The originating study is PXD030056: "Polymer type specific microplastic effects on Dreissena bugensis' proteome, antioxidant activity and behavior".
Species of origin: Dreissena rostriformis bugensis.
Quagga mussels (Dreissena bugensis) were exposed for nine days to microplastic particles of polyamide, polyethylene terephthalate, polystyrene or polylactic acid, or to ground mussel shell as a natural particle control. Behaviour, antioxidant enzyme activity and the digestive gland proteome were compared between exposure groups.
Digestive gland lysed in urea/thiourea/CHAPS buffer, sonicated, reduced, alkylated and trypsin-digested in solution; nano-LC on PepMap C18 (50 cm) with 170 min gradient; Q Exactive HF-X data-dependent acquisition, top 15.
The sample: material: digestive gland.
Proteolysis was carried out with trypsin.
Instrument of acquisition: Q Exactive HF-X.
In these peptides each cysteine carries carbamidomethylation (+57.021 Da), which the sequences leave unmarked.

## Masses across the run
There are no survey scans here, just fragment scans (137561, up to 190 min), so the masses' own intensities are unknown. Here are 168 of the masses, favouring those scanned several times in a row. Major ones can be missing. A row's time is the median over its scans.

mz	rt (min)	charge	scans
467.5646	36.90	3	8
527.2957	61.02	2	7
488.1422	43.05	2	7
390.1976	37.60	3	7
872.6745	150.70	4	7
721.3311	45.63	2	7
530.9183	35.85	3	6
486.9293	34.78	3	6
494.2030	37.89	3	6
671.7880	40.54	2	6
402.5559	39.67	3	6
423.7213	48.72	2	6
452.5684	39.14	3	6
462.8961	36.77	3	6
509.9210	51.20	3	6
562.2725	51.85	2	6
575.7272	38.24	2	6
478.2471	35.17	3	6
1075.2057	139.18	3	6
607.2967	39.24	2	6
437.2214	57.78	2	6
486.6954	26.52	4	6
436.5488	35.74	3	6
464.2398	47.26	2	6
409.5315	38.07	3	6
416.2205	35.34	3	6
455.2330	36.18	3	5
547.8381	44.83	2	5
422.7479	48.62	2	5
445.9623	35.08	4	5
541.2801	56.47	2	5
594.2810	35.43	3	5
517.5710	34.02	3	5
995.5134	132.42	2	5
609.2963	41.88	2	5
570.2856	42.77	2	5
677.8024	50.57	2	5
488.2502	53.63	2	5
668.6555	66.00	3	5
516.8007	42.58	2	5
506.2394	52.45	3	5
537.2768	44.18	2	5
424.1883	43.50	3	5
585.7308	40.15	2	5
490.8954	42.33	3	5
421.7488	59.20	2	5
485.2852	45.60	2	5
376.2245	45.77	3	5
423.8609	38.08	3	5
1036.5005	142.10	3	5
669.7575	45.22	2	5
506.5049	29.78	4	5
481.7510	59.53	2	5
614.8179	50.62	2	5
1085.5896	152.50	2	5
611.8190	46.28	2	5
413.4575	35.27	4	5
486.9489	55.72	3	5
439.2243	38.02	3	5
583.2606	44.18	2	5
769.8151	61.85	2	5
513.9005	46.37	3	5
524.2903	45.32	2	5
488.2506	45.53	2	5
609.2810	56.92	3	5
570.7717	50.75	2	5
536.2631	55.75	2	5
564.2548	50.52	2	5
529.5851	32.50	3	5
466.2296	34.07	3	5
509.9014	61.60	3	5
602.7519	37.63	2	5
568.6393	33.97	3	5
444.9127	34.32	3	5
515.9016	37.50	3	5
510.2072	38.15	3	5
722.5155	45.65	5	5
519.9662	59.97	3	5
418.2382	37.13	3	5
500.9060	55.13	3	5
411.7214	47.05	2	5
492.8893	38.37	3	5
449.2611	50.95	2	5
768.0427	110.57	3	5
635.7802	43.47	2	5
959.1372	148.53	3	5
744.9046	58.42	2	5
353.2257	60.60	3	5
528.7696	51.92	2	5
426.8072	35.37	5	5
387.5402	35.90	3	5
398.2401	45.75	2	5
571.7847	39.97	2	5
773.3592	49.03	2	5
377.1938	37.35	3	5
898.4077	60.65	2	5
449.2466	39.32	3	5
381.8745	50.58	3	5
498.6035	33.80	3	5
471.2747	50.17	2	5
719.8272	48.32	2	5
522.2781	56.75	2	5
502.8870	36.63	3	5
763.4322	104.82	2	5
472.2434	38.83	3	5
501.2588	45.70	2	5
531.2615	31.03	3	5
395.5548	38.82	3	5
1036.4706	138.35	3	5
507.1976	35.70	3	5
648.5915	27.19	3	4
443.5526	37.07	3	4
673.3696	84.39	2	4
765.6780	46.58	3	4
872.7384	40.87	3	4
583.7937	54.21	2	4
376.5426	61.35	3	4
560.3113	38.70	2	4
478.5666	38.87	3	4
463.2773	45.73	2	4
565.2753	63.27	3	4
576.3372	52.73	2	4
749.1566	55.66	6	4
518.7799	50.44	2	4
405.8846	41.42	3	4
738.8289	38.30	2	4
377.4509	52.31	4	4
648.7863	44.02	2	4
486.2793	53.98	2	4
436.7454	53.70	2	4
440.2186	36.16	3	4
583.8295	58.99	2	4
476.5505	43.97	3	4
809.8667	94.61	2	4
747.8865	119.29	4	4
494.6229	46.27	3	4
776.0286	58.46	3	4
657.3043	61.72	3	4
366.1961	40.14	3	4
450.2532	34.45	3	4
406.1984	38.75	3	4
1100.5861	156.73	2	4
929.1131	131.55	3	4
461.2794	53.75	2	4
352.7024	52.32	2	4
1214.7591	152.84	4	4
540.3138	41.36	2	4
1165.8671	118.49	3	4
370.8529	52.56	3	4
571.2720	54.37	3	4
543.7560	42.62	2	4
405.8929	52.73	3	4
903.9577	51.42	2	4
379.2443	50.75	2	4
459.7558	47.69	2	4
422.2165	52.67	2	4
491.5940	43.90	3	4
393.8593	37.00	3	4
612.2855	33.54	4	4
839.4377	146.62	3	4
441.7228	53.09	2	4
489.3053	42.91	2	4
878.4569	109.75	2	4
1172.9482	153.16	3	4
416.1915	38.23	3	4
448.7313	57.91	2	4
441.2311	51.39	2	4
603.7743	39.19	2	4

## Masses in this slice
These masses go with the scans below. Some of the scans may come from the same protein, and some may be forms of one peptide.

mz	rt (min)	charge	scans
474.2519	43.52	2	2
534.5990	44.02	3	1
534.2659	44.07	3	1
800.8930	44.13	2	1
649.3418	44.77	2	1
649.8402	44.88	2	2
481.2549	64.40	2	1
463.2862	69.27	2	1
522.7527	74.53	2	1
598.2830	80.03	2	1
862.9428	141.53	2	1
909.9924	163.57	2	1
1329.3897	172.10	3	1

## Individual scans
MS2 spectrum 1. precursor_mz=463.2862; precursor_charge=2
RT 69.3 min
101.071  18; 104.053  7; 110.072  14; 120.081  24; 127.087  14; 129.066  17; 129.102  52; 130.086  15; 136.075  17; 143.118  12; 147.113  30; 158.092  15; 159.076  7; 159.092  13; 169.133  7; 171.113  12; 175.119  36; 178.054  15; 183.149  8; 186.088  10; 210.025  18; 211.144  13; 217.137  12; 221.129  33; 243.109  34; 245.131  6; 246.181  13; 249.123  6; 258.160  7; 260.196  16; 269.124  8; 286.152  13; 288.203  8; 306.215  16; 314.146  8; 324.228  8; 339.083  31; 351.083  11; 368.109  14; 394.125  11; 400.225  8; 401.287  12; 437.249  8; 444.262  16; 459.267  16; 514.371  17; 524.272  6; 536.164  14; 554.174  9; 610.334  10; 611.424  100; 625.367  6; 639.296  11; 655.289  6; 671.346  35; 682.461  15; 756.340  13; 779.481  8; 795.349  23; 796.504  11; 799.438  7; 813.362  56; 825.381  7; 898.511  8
Call: GANAPLILR isolated at M+1 [99%]
From: Nucleoside diphosphate kinase-like domain-containing protein (DPMN_182175, A0A9D4I4C9, Dreissena polymorpha)
Marked peaks:
| m/z | ion |
|---|---|
| 101.071 | a2+ |
| 129.066 | b2+ |
| 158.092 | y1-NH3+ |
| 175.119 | y1+ |
| 243.109 | b3+ |
| 286.152 | a4+ |
| 288.203 | y2+ |
| 306.215 | y5++ |
| 314.146 | b4+ |
| 324.228 | int PLI |
| 401.287 | y3+ |
| 514.371 | y4+ |
| 611.424 | y5+ |
| 682.461 | y6+ |
| 779.481 | y7-NH3+ |
| 796.504 | y7+ |

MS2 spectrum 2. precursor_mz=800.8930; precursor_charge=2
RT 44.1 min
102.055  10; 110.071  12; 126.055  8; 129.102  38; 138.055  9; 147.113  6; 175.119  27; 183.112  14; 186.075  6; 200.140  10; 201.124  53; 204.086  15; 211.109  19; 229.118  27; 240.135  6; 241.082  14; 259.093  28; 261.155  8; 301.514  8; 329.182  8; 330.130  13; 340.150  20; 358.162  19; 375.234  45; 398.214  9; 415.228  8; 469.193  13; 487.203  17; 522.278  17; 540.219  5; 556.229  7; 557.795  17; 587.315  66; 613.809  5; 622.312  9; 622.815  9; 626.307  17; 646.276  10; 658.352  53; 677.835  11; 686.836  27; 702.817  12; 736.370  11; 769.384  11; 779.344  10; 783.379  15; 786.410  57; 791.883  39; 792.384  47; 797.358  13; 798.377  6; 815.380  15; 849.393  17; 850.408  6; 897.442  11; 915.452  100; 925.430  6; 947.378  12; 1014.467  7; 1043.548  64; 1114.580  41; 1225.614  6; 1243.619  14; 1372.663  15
Call: EVEEAKEQAPDSLR [99%]
From: Nucleoside diphosphate kinase-like domain-containing protein (DPMN_182175, A0A9D4I4C9, Dreissena polymorpha)
Marked peaks:
| m/z | ion |
|---|---|
| 102.055 | a1+ |
| 175.119 | y1+ |
| 200.140 | int AK |
| 201.124 | a2+ |
| 211.109 | b2-H2O+ |
| 229.118 | b2+ |
| 241.082 | int EE-H2O |
| 259.093 | int EE |
| 329.182 | int EAK |
| 330.130 | int EEA |
| 340.150 | b3-H2O+ |
| 358.162 | b3+ |
| 375.234 | y3+ |
| 469.193 | b4-H2O+ |
| 487.203 | b4+ |
| 522.278 | y9++ |
| 557.795 | y10++ |
| 587.315 | y5+ |
| 613.809 | y11-NH3++ |
| 622.312 | y11++ |
| 622.815 | y11++ isotope |
| 658.352 | y6+ |
| 677.835 | y12-H2O++ |
| 686.836 | y12++ |
| 736.370 | y13++ |
| 769.384 | y7-NH3+ |
| 786.410 | y7+ |
| 791.883 | prec-H2O++ |
| 792.384 | prec-NH3++ |
| 797.358 | b7-H2O+ |
| 815.380 | b7+ |
| 897.442 | y8-H2O+ |
| 915.452 | y8+ |
| 925.430 | b8-H2O+ |
| 1014.467 | b9+ |
| 1043.548 | y9+ |
| 1114.580 | y10+ |
| 1225.614 | y11-H2O+ |
| 1243.619 | y11+ |
| 1372.663 | y12+ |

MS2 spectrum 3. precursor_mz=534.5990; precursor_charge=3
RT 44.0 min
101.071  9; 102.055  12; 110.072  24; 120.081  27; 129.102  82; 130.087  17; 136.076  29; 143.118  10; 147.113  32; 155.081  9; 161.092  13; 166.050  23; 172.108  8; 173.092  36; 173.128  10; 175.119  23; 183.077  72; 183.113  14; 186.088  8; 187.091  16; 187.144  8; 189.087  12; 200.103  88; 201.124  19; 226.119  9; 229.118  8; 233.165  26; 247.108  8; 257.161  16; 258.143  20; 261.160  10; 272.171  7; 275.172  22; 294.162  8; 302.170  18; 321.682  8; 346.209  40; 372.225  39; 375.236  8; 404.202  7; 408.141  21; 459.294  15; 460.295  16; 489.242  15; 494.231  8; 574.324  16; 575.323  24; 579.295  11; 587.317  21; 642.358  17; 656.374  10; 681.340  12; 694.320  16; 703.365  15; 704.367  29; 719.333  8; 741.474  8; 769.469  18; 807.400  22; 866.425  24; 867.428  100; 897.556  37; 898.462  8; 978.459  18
Call: EVEEAKEQAPDSLR isolated at M+1 [30%]; else DHINSHSSSHKPQK [5%]
More than one sequence is compatible with the scan.
From: Nucleoside diphosphate kinase-like domain-containing protein (DPMN_182175, A0A9D4I4C9, Dreissena polymorpha), if the peptide is right
Marked peaks for the leading candidate:
| m/z | ion |
|---|---|
| 101.071 | Imm-Q |
| 102.055 | a1+ |
| 175.119 | y1+ |
| 201.124 | a2+ |
| 229.118 | b2+ |
| 294.162 | y5++ |
| 375.236 | y3+ |
| 587.317 | y5+ |

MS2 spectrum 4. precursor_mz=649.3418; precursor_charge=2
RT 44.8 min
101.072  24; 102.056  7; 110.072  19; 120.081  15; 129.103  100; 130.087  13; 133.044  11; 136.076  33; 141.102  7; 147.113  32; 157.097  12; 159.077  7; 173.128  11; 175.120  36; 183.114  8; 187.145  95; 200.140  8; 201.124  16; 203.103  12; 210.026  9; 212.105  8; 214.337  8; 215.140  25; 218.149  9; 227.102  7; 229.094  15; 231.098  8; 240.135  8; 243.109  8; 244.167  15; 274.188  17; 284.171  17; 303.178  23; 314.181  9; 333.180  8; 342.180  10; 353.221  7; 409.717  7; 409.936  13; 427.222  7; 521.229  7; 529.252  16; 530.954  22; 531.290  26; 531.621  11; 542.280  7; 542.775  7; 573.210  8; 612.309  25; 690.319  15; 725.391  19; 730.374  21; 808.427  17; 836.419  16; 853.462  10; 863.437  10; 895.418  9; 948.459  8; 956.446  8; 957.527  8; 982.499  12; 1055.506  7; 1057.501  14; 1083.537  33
Call: TITEQLAQEHK [99%]
From: Nucleoside diphosphate kinase-like domain-containing protein (DPMN_182175, A0A9D4I4C9, Dreissena polymorpha)
Marked peaks:
| m/z | ion |
|---|---|
| 101.072 | Imm-Q |
| 102.056 | Imm-E |
| 110.072 | Imm-H |
| 129.103 | y1-H2O+ |
| 130.087 | y1-NH3+ |
| 147.113 | y1+ |
| 187.145 | a2+ |
| 215.140 | b2+ |
| 284.171 | y2+ |
| 427.222 | y7++ |
| 542.280 | y9++ |
| 612.309 | y5+ |
| 725.391 | y6+ |
| 836.419 | y7-NH3+ |
| 853.462 | y7+ |
| 982.499 | y8+ |
| 1083.537 | y9+ |

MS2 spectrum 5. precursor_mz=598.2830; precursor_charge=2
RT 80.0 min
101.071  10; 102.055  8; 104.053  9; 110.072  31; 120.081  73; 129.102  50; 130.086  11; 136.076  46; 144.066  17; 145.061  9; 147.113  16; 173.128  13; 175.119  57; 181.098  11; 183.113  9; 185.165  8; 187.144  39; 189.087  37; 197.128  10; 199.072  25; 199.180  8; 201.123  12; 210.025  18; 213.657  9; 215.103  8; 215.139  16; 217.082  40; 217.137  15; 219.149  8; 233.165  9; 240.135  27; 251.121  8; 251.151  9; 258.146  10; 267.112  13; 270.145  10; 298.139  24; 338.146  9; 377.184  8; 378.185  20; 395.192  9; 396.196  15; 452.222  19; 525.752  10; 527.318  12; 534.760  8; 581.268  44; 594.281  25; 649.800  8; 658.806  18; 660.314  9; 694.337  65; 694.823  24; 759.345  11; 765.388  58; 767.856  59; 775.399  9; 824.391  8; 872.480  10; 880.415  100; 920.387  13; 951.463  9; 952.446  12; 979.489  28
Call: DTVDALENYR [99%]
From: Nucleoside diphosphate kinase-like domain-containing protein (DPMN_182175, A0A9D4I4C9, Dreissena polymorpha)
Marked peaks:
| m/z | ion |
|---|---|
| 102.055 | Imm-E |
| 136.076 | Imm-Y |
| 175.119 | y1+ |
| 189.087 | a2+ |
| 199.072 | b2-H2O+ |
| 217.082 | b2+ |
| 298.139 | b3-H2O+ |
| 452.222 | y3+ |
| 581.268 | y4+ |
| 765.388 | y6+ |
| 880.415 | y7+ |
| 979.489 | y8+ |

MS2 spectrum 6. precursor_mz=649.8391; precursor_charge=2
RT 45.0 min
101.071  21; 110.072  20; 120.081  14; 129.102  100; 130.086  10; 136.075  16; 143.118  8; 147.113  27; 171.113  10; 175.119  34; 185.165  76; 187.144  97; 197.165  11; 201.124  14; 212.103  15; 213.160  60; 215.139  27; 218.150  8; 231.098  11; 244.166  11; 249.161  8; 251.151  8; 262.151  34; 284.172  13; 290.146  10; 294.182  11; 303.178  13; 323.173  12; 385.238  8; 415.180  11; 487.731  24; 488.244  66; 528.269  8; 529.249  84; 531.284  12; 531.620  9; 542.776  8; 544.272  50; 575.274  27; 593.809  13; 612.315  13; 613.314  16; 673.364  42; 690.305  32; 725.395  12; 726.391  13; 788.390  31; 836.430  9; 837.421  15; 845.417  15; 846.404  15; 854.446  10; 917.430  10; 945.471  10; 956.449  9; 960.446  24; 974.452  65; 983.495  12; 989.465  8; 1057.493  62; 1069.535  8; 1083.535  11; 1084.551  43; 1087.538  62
Call: TITEQLAQEHK isolated at M+1 [30%]; else TITEQ(deam)LAQEHK [30%]
Deamidation and a 13C precursor both add about 1 Da.
From: Nucleoside diphosphate kinase-like domain-containing protein (DPMN_182175, A0A9D4I4C9, Dreissena polymorpha), if the peptide is right
Marked peaks for the leading candidate:
| m/z | ion |
|---|---|
| 101.071 | Imm-Q |
| 110.072 | Imm-H |
| 129.102 | y1-H2O+ |
| 130.086 | y1-NH3+ |
| 147.113 | y1+ |
| 187.144 | a2+ |
| 215.139 | b2+ |
| 284.172 | y2+ |
| 612.315 | y5+ |
| 613.314 | y5+ isotope |
| 725.395 | y6+ |
| 836.430 | y7-NH3+ |
| 1083.535 | y9+ |

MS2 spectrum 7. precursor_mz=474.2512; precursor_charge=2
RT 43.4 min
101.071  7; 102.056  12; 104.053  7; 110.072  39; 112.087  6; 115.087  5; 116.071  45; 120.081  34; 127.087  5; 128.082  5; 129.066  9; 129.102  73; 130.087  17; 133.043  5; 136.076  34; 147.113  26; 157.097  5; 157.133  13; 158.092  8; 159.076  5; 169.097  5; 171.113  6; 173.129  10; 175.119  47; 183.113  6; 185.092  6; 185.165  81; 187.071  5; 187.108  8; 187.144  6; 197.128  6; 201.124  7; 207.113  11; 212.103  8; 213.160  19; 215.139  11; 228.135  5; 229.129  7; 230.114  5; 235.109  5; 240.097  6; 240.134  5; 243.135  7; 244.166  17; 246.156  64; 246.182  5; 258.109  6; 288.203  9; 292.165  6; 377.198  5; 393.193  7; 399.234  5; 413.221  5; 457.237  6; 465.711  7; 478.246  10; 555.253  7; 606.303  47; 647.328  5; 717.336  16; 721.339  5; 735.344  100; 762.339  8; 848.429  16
Call: VIEGATMAR [99%]
From: Dihydrolipoamide acetyltransferase component of pyruvate dehydrogenase complex (DPMN_092180, A0A9D4L3F9, Dreissena polymorpha)
Marked peaks:
| m/z | ion |
|---|---|
| 101.071 | int GA-CO |
| 102.056 | Imm-E |
| 104.053 | Imm-M |
| 112.087 | Imm-R-NH3 |
| 129.066 | int GA |
| 158.092 | y1-NH3+ |
| 159.076 | int EG-CO |
| 175.119 | y1+ |
| 185.165 | a2+ |
| 187.071 | int EG |
| 212.103 | int GAT-H2O |
| 213.160 | b2+ |
| 215.139 | int IE-CO |
| 229.129 | y2-NH3+ |
| 230.114 | int GAT |
| 240.097 | int EGA-H2O |
| 243.135 | int IE |
| 246.156 | y2+ |
| 258.109 | int EGA |
| 377.198 | y3+ |
| 478.246 | y4+ |
| 606.303 | y6+ |
| 717.336 | y7-H2O+ |
| 735.344 | y7+ |
| 848.429 | y8+ |

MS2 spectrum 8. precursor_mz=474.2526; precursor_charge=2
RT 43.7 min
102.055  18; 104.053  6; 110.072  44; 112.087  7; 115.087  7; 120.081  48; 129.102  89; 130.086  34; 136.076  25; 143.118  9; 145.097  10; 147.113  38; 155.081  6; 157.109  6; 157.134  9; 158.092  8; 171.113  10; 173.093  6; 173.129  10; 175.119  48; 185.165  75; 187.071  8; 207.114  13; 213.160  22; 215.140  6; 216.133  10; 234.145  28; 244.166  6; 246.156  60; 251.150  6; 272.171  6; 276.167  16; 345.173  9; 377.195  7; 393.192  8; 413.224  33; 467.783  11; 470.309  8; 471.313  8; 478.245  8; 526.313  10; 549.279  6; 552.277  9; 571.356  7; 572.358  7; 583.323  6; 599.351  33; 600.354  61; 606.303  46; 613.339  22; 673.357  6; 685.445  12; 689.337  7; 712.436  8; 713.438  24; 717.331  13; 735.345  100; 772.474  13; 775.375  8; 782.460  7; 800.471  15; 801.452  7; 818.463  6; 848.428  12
The same precursor as scan 7 and at about the same time. Recurring here: that scan's b2+, y1+, y2+, y3+, y4+, y6+, y7+ and y8+.
Call: VIEGATMAR [99%]
From: Dihydrolipoamide acetyltransferase component of pyruvate dehydrogenase complex (DPMN_092180, A0A9D4L3F9, Dreissena polymorpha)
Marked peaks:
| m/z | ion |
|---|---|
| 102.055 | Imm-E |
| 104.053 | Imm-M |
| 112.087 | Imm-R-NH3 |
| 157.109 | y1-H2O+ |
| 158.092 | y1-NH3+ |
| 175.119 | y1+ |
| 185.165 | a2+ |
| 213.160 | b2+ |
| 246.156 | y2+ |
| 377.195 | y3+ |
| 478.245 | y4+ |
| 549.279 | y5+ |
| 606.303 | y6+ |
| 717.331 | y7-H2O+ |
| 735.345 | y7+ |
| 848.428 | y8+ |

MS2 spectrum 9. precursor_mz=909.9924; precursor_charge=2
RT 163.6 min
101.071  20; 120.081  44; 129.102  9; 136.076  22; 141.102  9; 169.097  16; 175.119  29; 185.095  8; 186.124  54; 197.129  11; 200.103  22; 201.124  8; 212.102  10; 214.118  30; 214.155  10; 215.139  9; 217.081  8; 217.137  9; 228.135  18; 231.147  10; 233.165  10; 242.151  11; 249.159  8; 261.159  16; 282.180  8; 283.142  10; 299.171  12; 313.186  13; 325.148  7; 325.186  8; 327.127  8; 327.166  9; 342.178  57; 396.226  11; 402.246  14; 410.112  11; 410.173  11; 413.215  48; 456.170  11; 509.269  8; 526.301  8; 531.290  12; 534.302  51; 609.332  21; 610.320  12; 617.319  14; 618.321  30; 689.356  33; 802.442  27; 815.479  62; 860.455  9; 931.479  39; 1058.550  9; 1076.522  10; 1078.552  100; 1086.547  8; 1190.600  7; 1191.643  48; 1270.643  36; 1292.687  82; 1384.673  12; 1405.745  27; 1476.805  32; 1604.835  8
Call: NVQALTIFEIASELNR isolated at M+1 [99%]
From: Dihydrolipoamide acetyltransferase component of pyruvate dehydrogenase complex (DPMN_092180, A0A9D4L3F9, Dreissena polymorpha)
Marked peaks:
| m/z | ion |
|---|---|
| 101.071 | Imm-Q |
| 120.081 | Imm-F |
| 175.119 | y1+ |
| 186.124 | a2+ |
| 197.129 | int LT-H2O |
| 200.103 | int QA |
| 214.118 | b2+ |
| 215.139 | int LT |
| 217.081 | int SE |
| 228.135 | int VQ |
| 233.165 | int IF-CO |
| 261.159 | int IF |
| 299.171 | int VQA |
| 313.186 | int QAL |
| 325.148 | b3-NH3+ |
| 342.178 | b3+ |
| 402.246 | y3+ |
| 413.215 | b4+ |
| 509.269 | b5-NH3+ |
| 526.301 | b5+ |
| 531.290 | y4+ |
| 609.332 | b6-H2O+ |
| 610.320 | b6-NH3+ |
| 618.321 | y5+ |
| 689.356 | y6+ |
| 802.442 | y7+ |
| 931.479 | y8+ |
| 1078.552 | y9+ |
| 1191.643 | y10+ |
| 1292.687 | y11+ |
| 1476.805 | y13+ |

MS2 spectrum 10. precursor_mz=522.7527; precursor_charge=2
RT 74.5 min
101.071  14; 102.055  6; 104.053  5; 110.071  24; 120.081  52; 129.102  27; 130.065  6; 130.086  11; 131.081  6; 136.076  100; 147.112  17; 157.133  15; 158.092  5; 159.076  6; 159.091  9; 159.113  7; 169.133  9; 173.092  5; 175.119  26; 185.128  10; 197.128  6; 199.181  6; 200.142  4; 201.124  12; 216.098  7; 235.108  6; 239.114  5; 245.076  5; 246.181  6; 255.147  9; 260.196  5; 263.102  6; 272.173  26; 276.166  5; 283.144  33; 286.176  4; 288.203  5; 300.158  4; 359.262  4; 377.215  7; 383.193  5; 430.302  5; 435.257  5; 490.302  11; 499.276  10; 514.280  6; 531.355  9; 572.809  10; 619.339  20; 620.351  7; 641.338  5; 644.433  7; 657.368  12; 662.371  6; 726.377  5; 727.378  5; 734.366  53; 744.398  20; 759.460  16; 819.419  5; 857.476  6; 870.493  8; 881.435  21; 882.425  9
Call: YFDELTTR [99%]
From: Nucleoside diphosphate kinase-like domain-containing protein (DPMN_182175, A0A9D4I4C9, Dreissena polymorpha)
Marked peaks:
| m/z | ion |
|---|---|
| 102.055 | Imm-E |
| 120.081 | Imm-F |
| 136.076 | Imm-Y |
| 158.092 | y1-NH3+ |
| 175.119 | y1+ |
| 235.108 | int FD-CO |
| 245.076 | int DE |
| 263.102 | int FD |
| 276.166 | y2+ |
| 283.144 | a2+ |
| 377.215 | y3+ |
| 490.302 | y4+ |
| 619.339 | y5+ |
| 734.366 | y6+ |
| 881.435 | y7+ |

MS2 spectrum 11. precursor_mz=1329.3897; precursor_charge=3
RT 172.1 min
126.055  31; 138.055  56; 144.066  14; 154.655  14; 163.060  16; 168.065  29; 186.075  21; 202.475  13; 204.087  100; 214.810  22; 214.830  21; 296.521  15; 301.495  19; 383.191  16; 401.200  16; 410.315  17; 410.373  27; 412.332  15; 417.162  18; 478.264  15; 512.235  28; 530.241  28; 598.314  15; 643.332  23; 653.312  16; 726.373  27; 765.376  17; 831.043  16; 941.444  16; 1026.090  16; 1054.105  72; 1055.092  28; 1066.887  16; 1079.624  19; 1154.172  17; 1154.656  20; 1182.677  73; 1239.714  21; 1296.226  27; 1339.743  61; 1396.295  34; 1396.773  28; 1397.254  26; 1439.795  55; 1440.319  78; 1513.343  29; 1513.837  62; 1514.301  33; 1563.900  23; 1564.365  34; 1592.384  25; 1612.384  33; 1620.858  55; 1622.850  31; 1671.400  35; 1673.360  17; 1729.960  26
Call: LGTEELTGGTFSLSNIGSIGGTYARPVILPPEVAIGALGR isolated at M+2 [90%]
From: Dihydrolipoamide acetyltransferase component of pyruvate dehydrogenase complex (DPMN_092180, A0A9D4L3F9, Dreissena polymorpha)
Marked peaks:
| m/z | ion |
|---|---|
| 383.191 | b4-H2O+ |
| 401.200 | b4+ |
| 417.162 | int GTEE |
| 512.235 | b5-H2O+ |
| 530.241 | b5+ |
| 643.332 | b6+ |
| 726.373 | b7-H2O+ |
| 941.444 | b10-H2O+ |
| 1054.105 | y21++ |
| 1079.624 | y11+ |
| 1154.172 | y23++ |
| 1182.677 | y24++ |
| 1296.226 | y26++ |
| 1339.743 | y27++ |
| 1396.295 | y28++ |
| 1439.795 | y29++ |
| 1513.343 | y30++ |
| 1513.837 | y30++ isotope |
| 1563.900 | y31++ |
| 1592.384 | y32++ |
| 1612.384 | y33-NH3++ |
| 1620.858 | y33++ |
| 1671.400 | y34++ |

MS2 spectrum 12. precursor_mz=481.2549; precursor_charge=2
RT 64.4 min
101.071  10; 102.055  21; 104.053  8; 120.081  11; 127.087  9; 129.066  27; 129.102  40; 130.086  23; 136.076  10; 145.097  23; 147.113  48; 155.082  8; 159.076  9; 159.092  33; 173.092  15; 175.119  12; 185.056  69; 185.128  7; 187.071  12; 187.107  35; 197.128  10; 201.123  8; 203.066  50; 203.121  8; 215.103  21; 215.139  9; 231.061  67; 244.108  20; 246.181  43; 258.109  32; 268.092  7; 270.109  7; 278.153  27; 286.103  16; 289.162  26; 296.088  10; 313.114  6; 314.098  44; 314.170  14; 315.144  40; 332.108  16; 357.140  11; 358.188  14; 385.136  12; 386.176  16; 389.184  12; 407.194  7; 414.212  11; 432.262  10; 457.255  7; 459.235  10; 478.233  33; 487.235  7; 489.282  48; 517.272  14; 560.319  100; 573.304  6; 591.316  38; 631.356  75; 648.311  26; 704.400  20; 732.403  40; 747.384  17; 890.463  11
Call: no confident match

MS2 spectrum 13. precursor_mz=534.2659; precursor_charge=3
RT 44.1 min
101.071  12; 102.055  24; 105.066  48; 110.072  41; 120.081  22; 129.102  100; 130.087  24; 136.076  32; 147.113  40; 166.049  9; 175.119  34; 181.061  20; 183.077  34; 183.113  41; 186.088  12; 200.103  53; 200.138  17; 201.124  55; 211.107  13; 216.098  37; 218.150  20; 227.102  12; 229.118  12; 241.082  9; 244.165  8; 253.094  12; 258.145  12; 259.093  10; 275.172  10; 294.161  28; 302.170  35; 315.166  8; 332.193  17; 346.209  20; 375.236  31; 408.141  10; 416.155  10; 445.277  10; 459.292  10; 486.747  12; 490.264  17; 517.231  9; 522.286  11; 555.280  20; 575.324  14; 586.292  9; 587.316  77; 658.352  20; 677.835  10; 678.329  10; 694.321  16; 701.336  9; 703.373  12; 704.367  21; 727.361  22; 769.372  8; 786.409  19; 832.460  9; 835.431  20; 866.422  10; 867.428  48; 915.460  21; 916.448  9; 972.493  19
Same neutral mass as scan 2, in a different charge state and at about the same time. The peaks in common include that scan's b2+, y1+, y3+, y5+, y6+, y7+ and y8+.
Call: EVEEAKEQAPDSLR [99%]
From: Nucleoside diphosphate kinase-like domain-containing protein (DPMN_182175, A0A9D4I4C9, Dreissena polymorpha)
Marked peaks:
| m/z | ion |
|---|---|
| 101.071 | Imm-Q |
| 102.055 | a1+ |
| 175.119 | y1+ |
| 201.124 | a2+ |
| 211.107 | b2-H2O+ |
| 229.118 | b2+ |
| 294.161 | y5++ |
| 375.236 | y3+ |
| 490.264 | y4+ |
| 587.316 | y5+ |
| 658.352 | y6+ |
| 677.835 | y12-H2O++ |
| 678.329 | y12-NH3++ |
| 727.361 | y13-H2O++ |
| 786.409 | y7+ |
| 915.460 | y8+ |
Further peaks fit a co-eluting peptide: SQYDHHDQFLNAK (3+), giving y1+ 147.113, b2+ 216.098, y2+ 218.150, y3+ 332.193, y4+ 445.277, y7+ 835.431, y8+ 972.493

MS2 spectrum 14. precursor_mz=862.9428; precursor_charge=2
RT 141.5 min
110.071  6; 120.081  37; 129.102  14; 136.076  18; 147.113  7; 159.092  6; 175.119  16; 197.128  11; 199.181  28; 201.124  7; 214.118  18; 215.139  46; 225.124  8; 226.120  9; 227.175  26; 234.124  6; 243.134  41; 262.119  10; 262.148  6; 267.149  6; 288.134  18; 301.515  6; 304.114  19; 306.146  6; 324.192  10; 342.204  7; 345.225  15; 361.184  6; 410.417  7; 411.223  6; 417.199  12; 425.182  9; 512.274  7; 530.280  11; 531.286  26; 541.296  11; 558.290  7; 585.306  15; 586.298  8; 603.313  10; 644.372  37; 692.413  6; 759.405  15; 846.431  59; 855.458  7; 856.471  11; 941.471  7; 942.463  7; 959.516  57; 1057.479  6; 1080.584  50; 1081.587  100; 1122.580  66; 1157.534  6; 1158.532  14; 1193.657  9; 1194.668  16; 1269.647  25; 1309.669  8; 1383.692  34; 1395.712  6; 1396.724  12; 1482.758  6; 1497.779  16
Call: ELVNFYLSDIGEGIR [99%]
From: Dihydrolipoamide acetyltransferase component of pyruvate dehydrogenase complex (DPMN_092180, A0A9D4L3F9, Dreissena polymorpha)
Marked peaks:
| m/z | ion |
|---|---|
| 120.081 | Imm-F |
| 136.076 | Imm-Y |
| 175.119 | y1+ |
| 201.124 | int LS |
| 214.118 | int VN |
| 215.139 | a2+ |
| 225.124 | b2-H2O+ |
| 234.124 | int NF-CO |
| 243.134 | b2+ |
| 262.119 | int NF |
| 324.192 | b3-H2O+ |
| 342.204 | b3+ |
| 345.225 | y3+ |
| 425.182 | int NFY |
| 531.286 | y5+ |
| 585.306 | b5-H2O+ |
| 603.313 | b5+ |
| 644.372 | y6+ |
| 759.405 | y7+ |
| 846.431 | y8+ |
| 959.516 | y9+ |
| 1122.580 | y10+ |
| 1269.647 | y11+ |
| 1383.692 | y12+ |
| 1482.758 | y13+ |

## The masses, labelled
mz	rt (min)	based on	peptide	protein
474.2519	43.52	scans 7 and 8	VIEGATMAR	Dihydrolipoamide acetyltransferase component of pyruvate dehydrogenase complex (A0A9D4L3F9)
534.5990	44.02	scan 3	EVEEAKEQAPDSLR isolated at M+1 (only a guess)	Nucleoside diphosphate kinase-like domain-containing protein (A0A9D4I4C9), if the peptide is right
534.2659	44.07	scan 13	EVEEAKEQAPDSLR	Nucleoside diphosphate kinase-like domain-containing protein (A0A9D4I4C9)
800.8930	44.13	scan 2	EVEEAKEQAPDSLR	Nucleoside diphosphate kinase-like domain-containing protein (A0A9D4I4C9)
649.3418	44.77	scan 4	TITEQLAQEHK	Nucleoside diphosphate kinase-like domain-containing protein (A0A9D4I4C9)
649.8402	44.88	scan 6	TITEQLAQEHK isolated at M+1 (only a guess)	Nucleoside diphosphate kinase-like domain-containing protein (A0A9D4I4C9), if the peptide is right
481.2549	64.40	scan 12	unknown	-
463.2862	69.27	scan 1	GANAPLILR isolated at M+1	Nucleoside diphosphate kinase-like domain-containing protein (A0A9D4I4C9)
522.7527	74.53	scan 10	YFDELTTR	Nucleoside diphosphate kinase-like domain-containing protein (A0A9D4I4C9)
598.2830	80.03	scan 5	DTVDALENYR	Nucleoside diphosphate kinase-like domain-containing protein (A0A9D4I4C9)
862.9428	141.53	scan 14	ELVNFYLSDIGEGIR	Dihydrolipoamide acetyltransferase component of pyruvate dehydrogenase complex (A0A9D4L3F9)
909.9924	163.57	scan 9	NVQALTIFEIASELNR isolated at M+1	Dihydrolipoamide acetyltransferase component of pyruvate dehydrogenase complex (A0A9D4L3F9)
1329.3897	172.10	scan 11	LGTEELTGGTFSLSNIGSIGGTYARPVILPPEVAIGALGR isolated at M+2	Dihydrolipoamide acetyltransferase component of pyruvate dehydrogenase complex (A0A9D4L3F9)

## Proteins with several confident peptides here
- Scans 1, 2, 4, 5, 10 and 13: 5 peptides of Nucleoside diphosphate kinase-like domain-containing protein (DPMN_182175, A0A9D4I4C9, Dreissena polymorpha). These scans cover residues 80-89, 110-129, 261-274 and 372-379 of its 754 residues. Scans 3 and 6 may belong here too.
- Scans 7, 8, 9, 11 and 14: 4 peptides of Dihydrolipoamide acetyltransferase component of pyruvate dehydrogenase complex (DPMN_092180, A0A9D4L3F9, Dreissena polymorpha). These scans cover residues 38-52, 356-371, 381-420 and 449-457 of its 477 residues.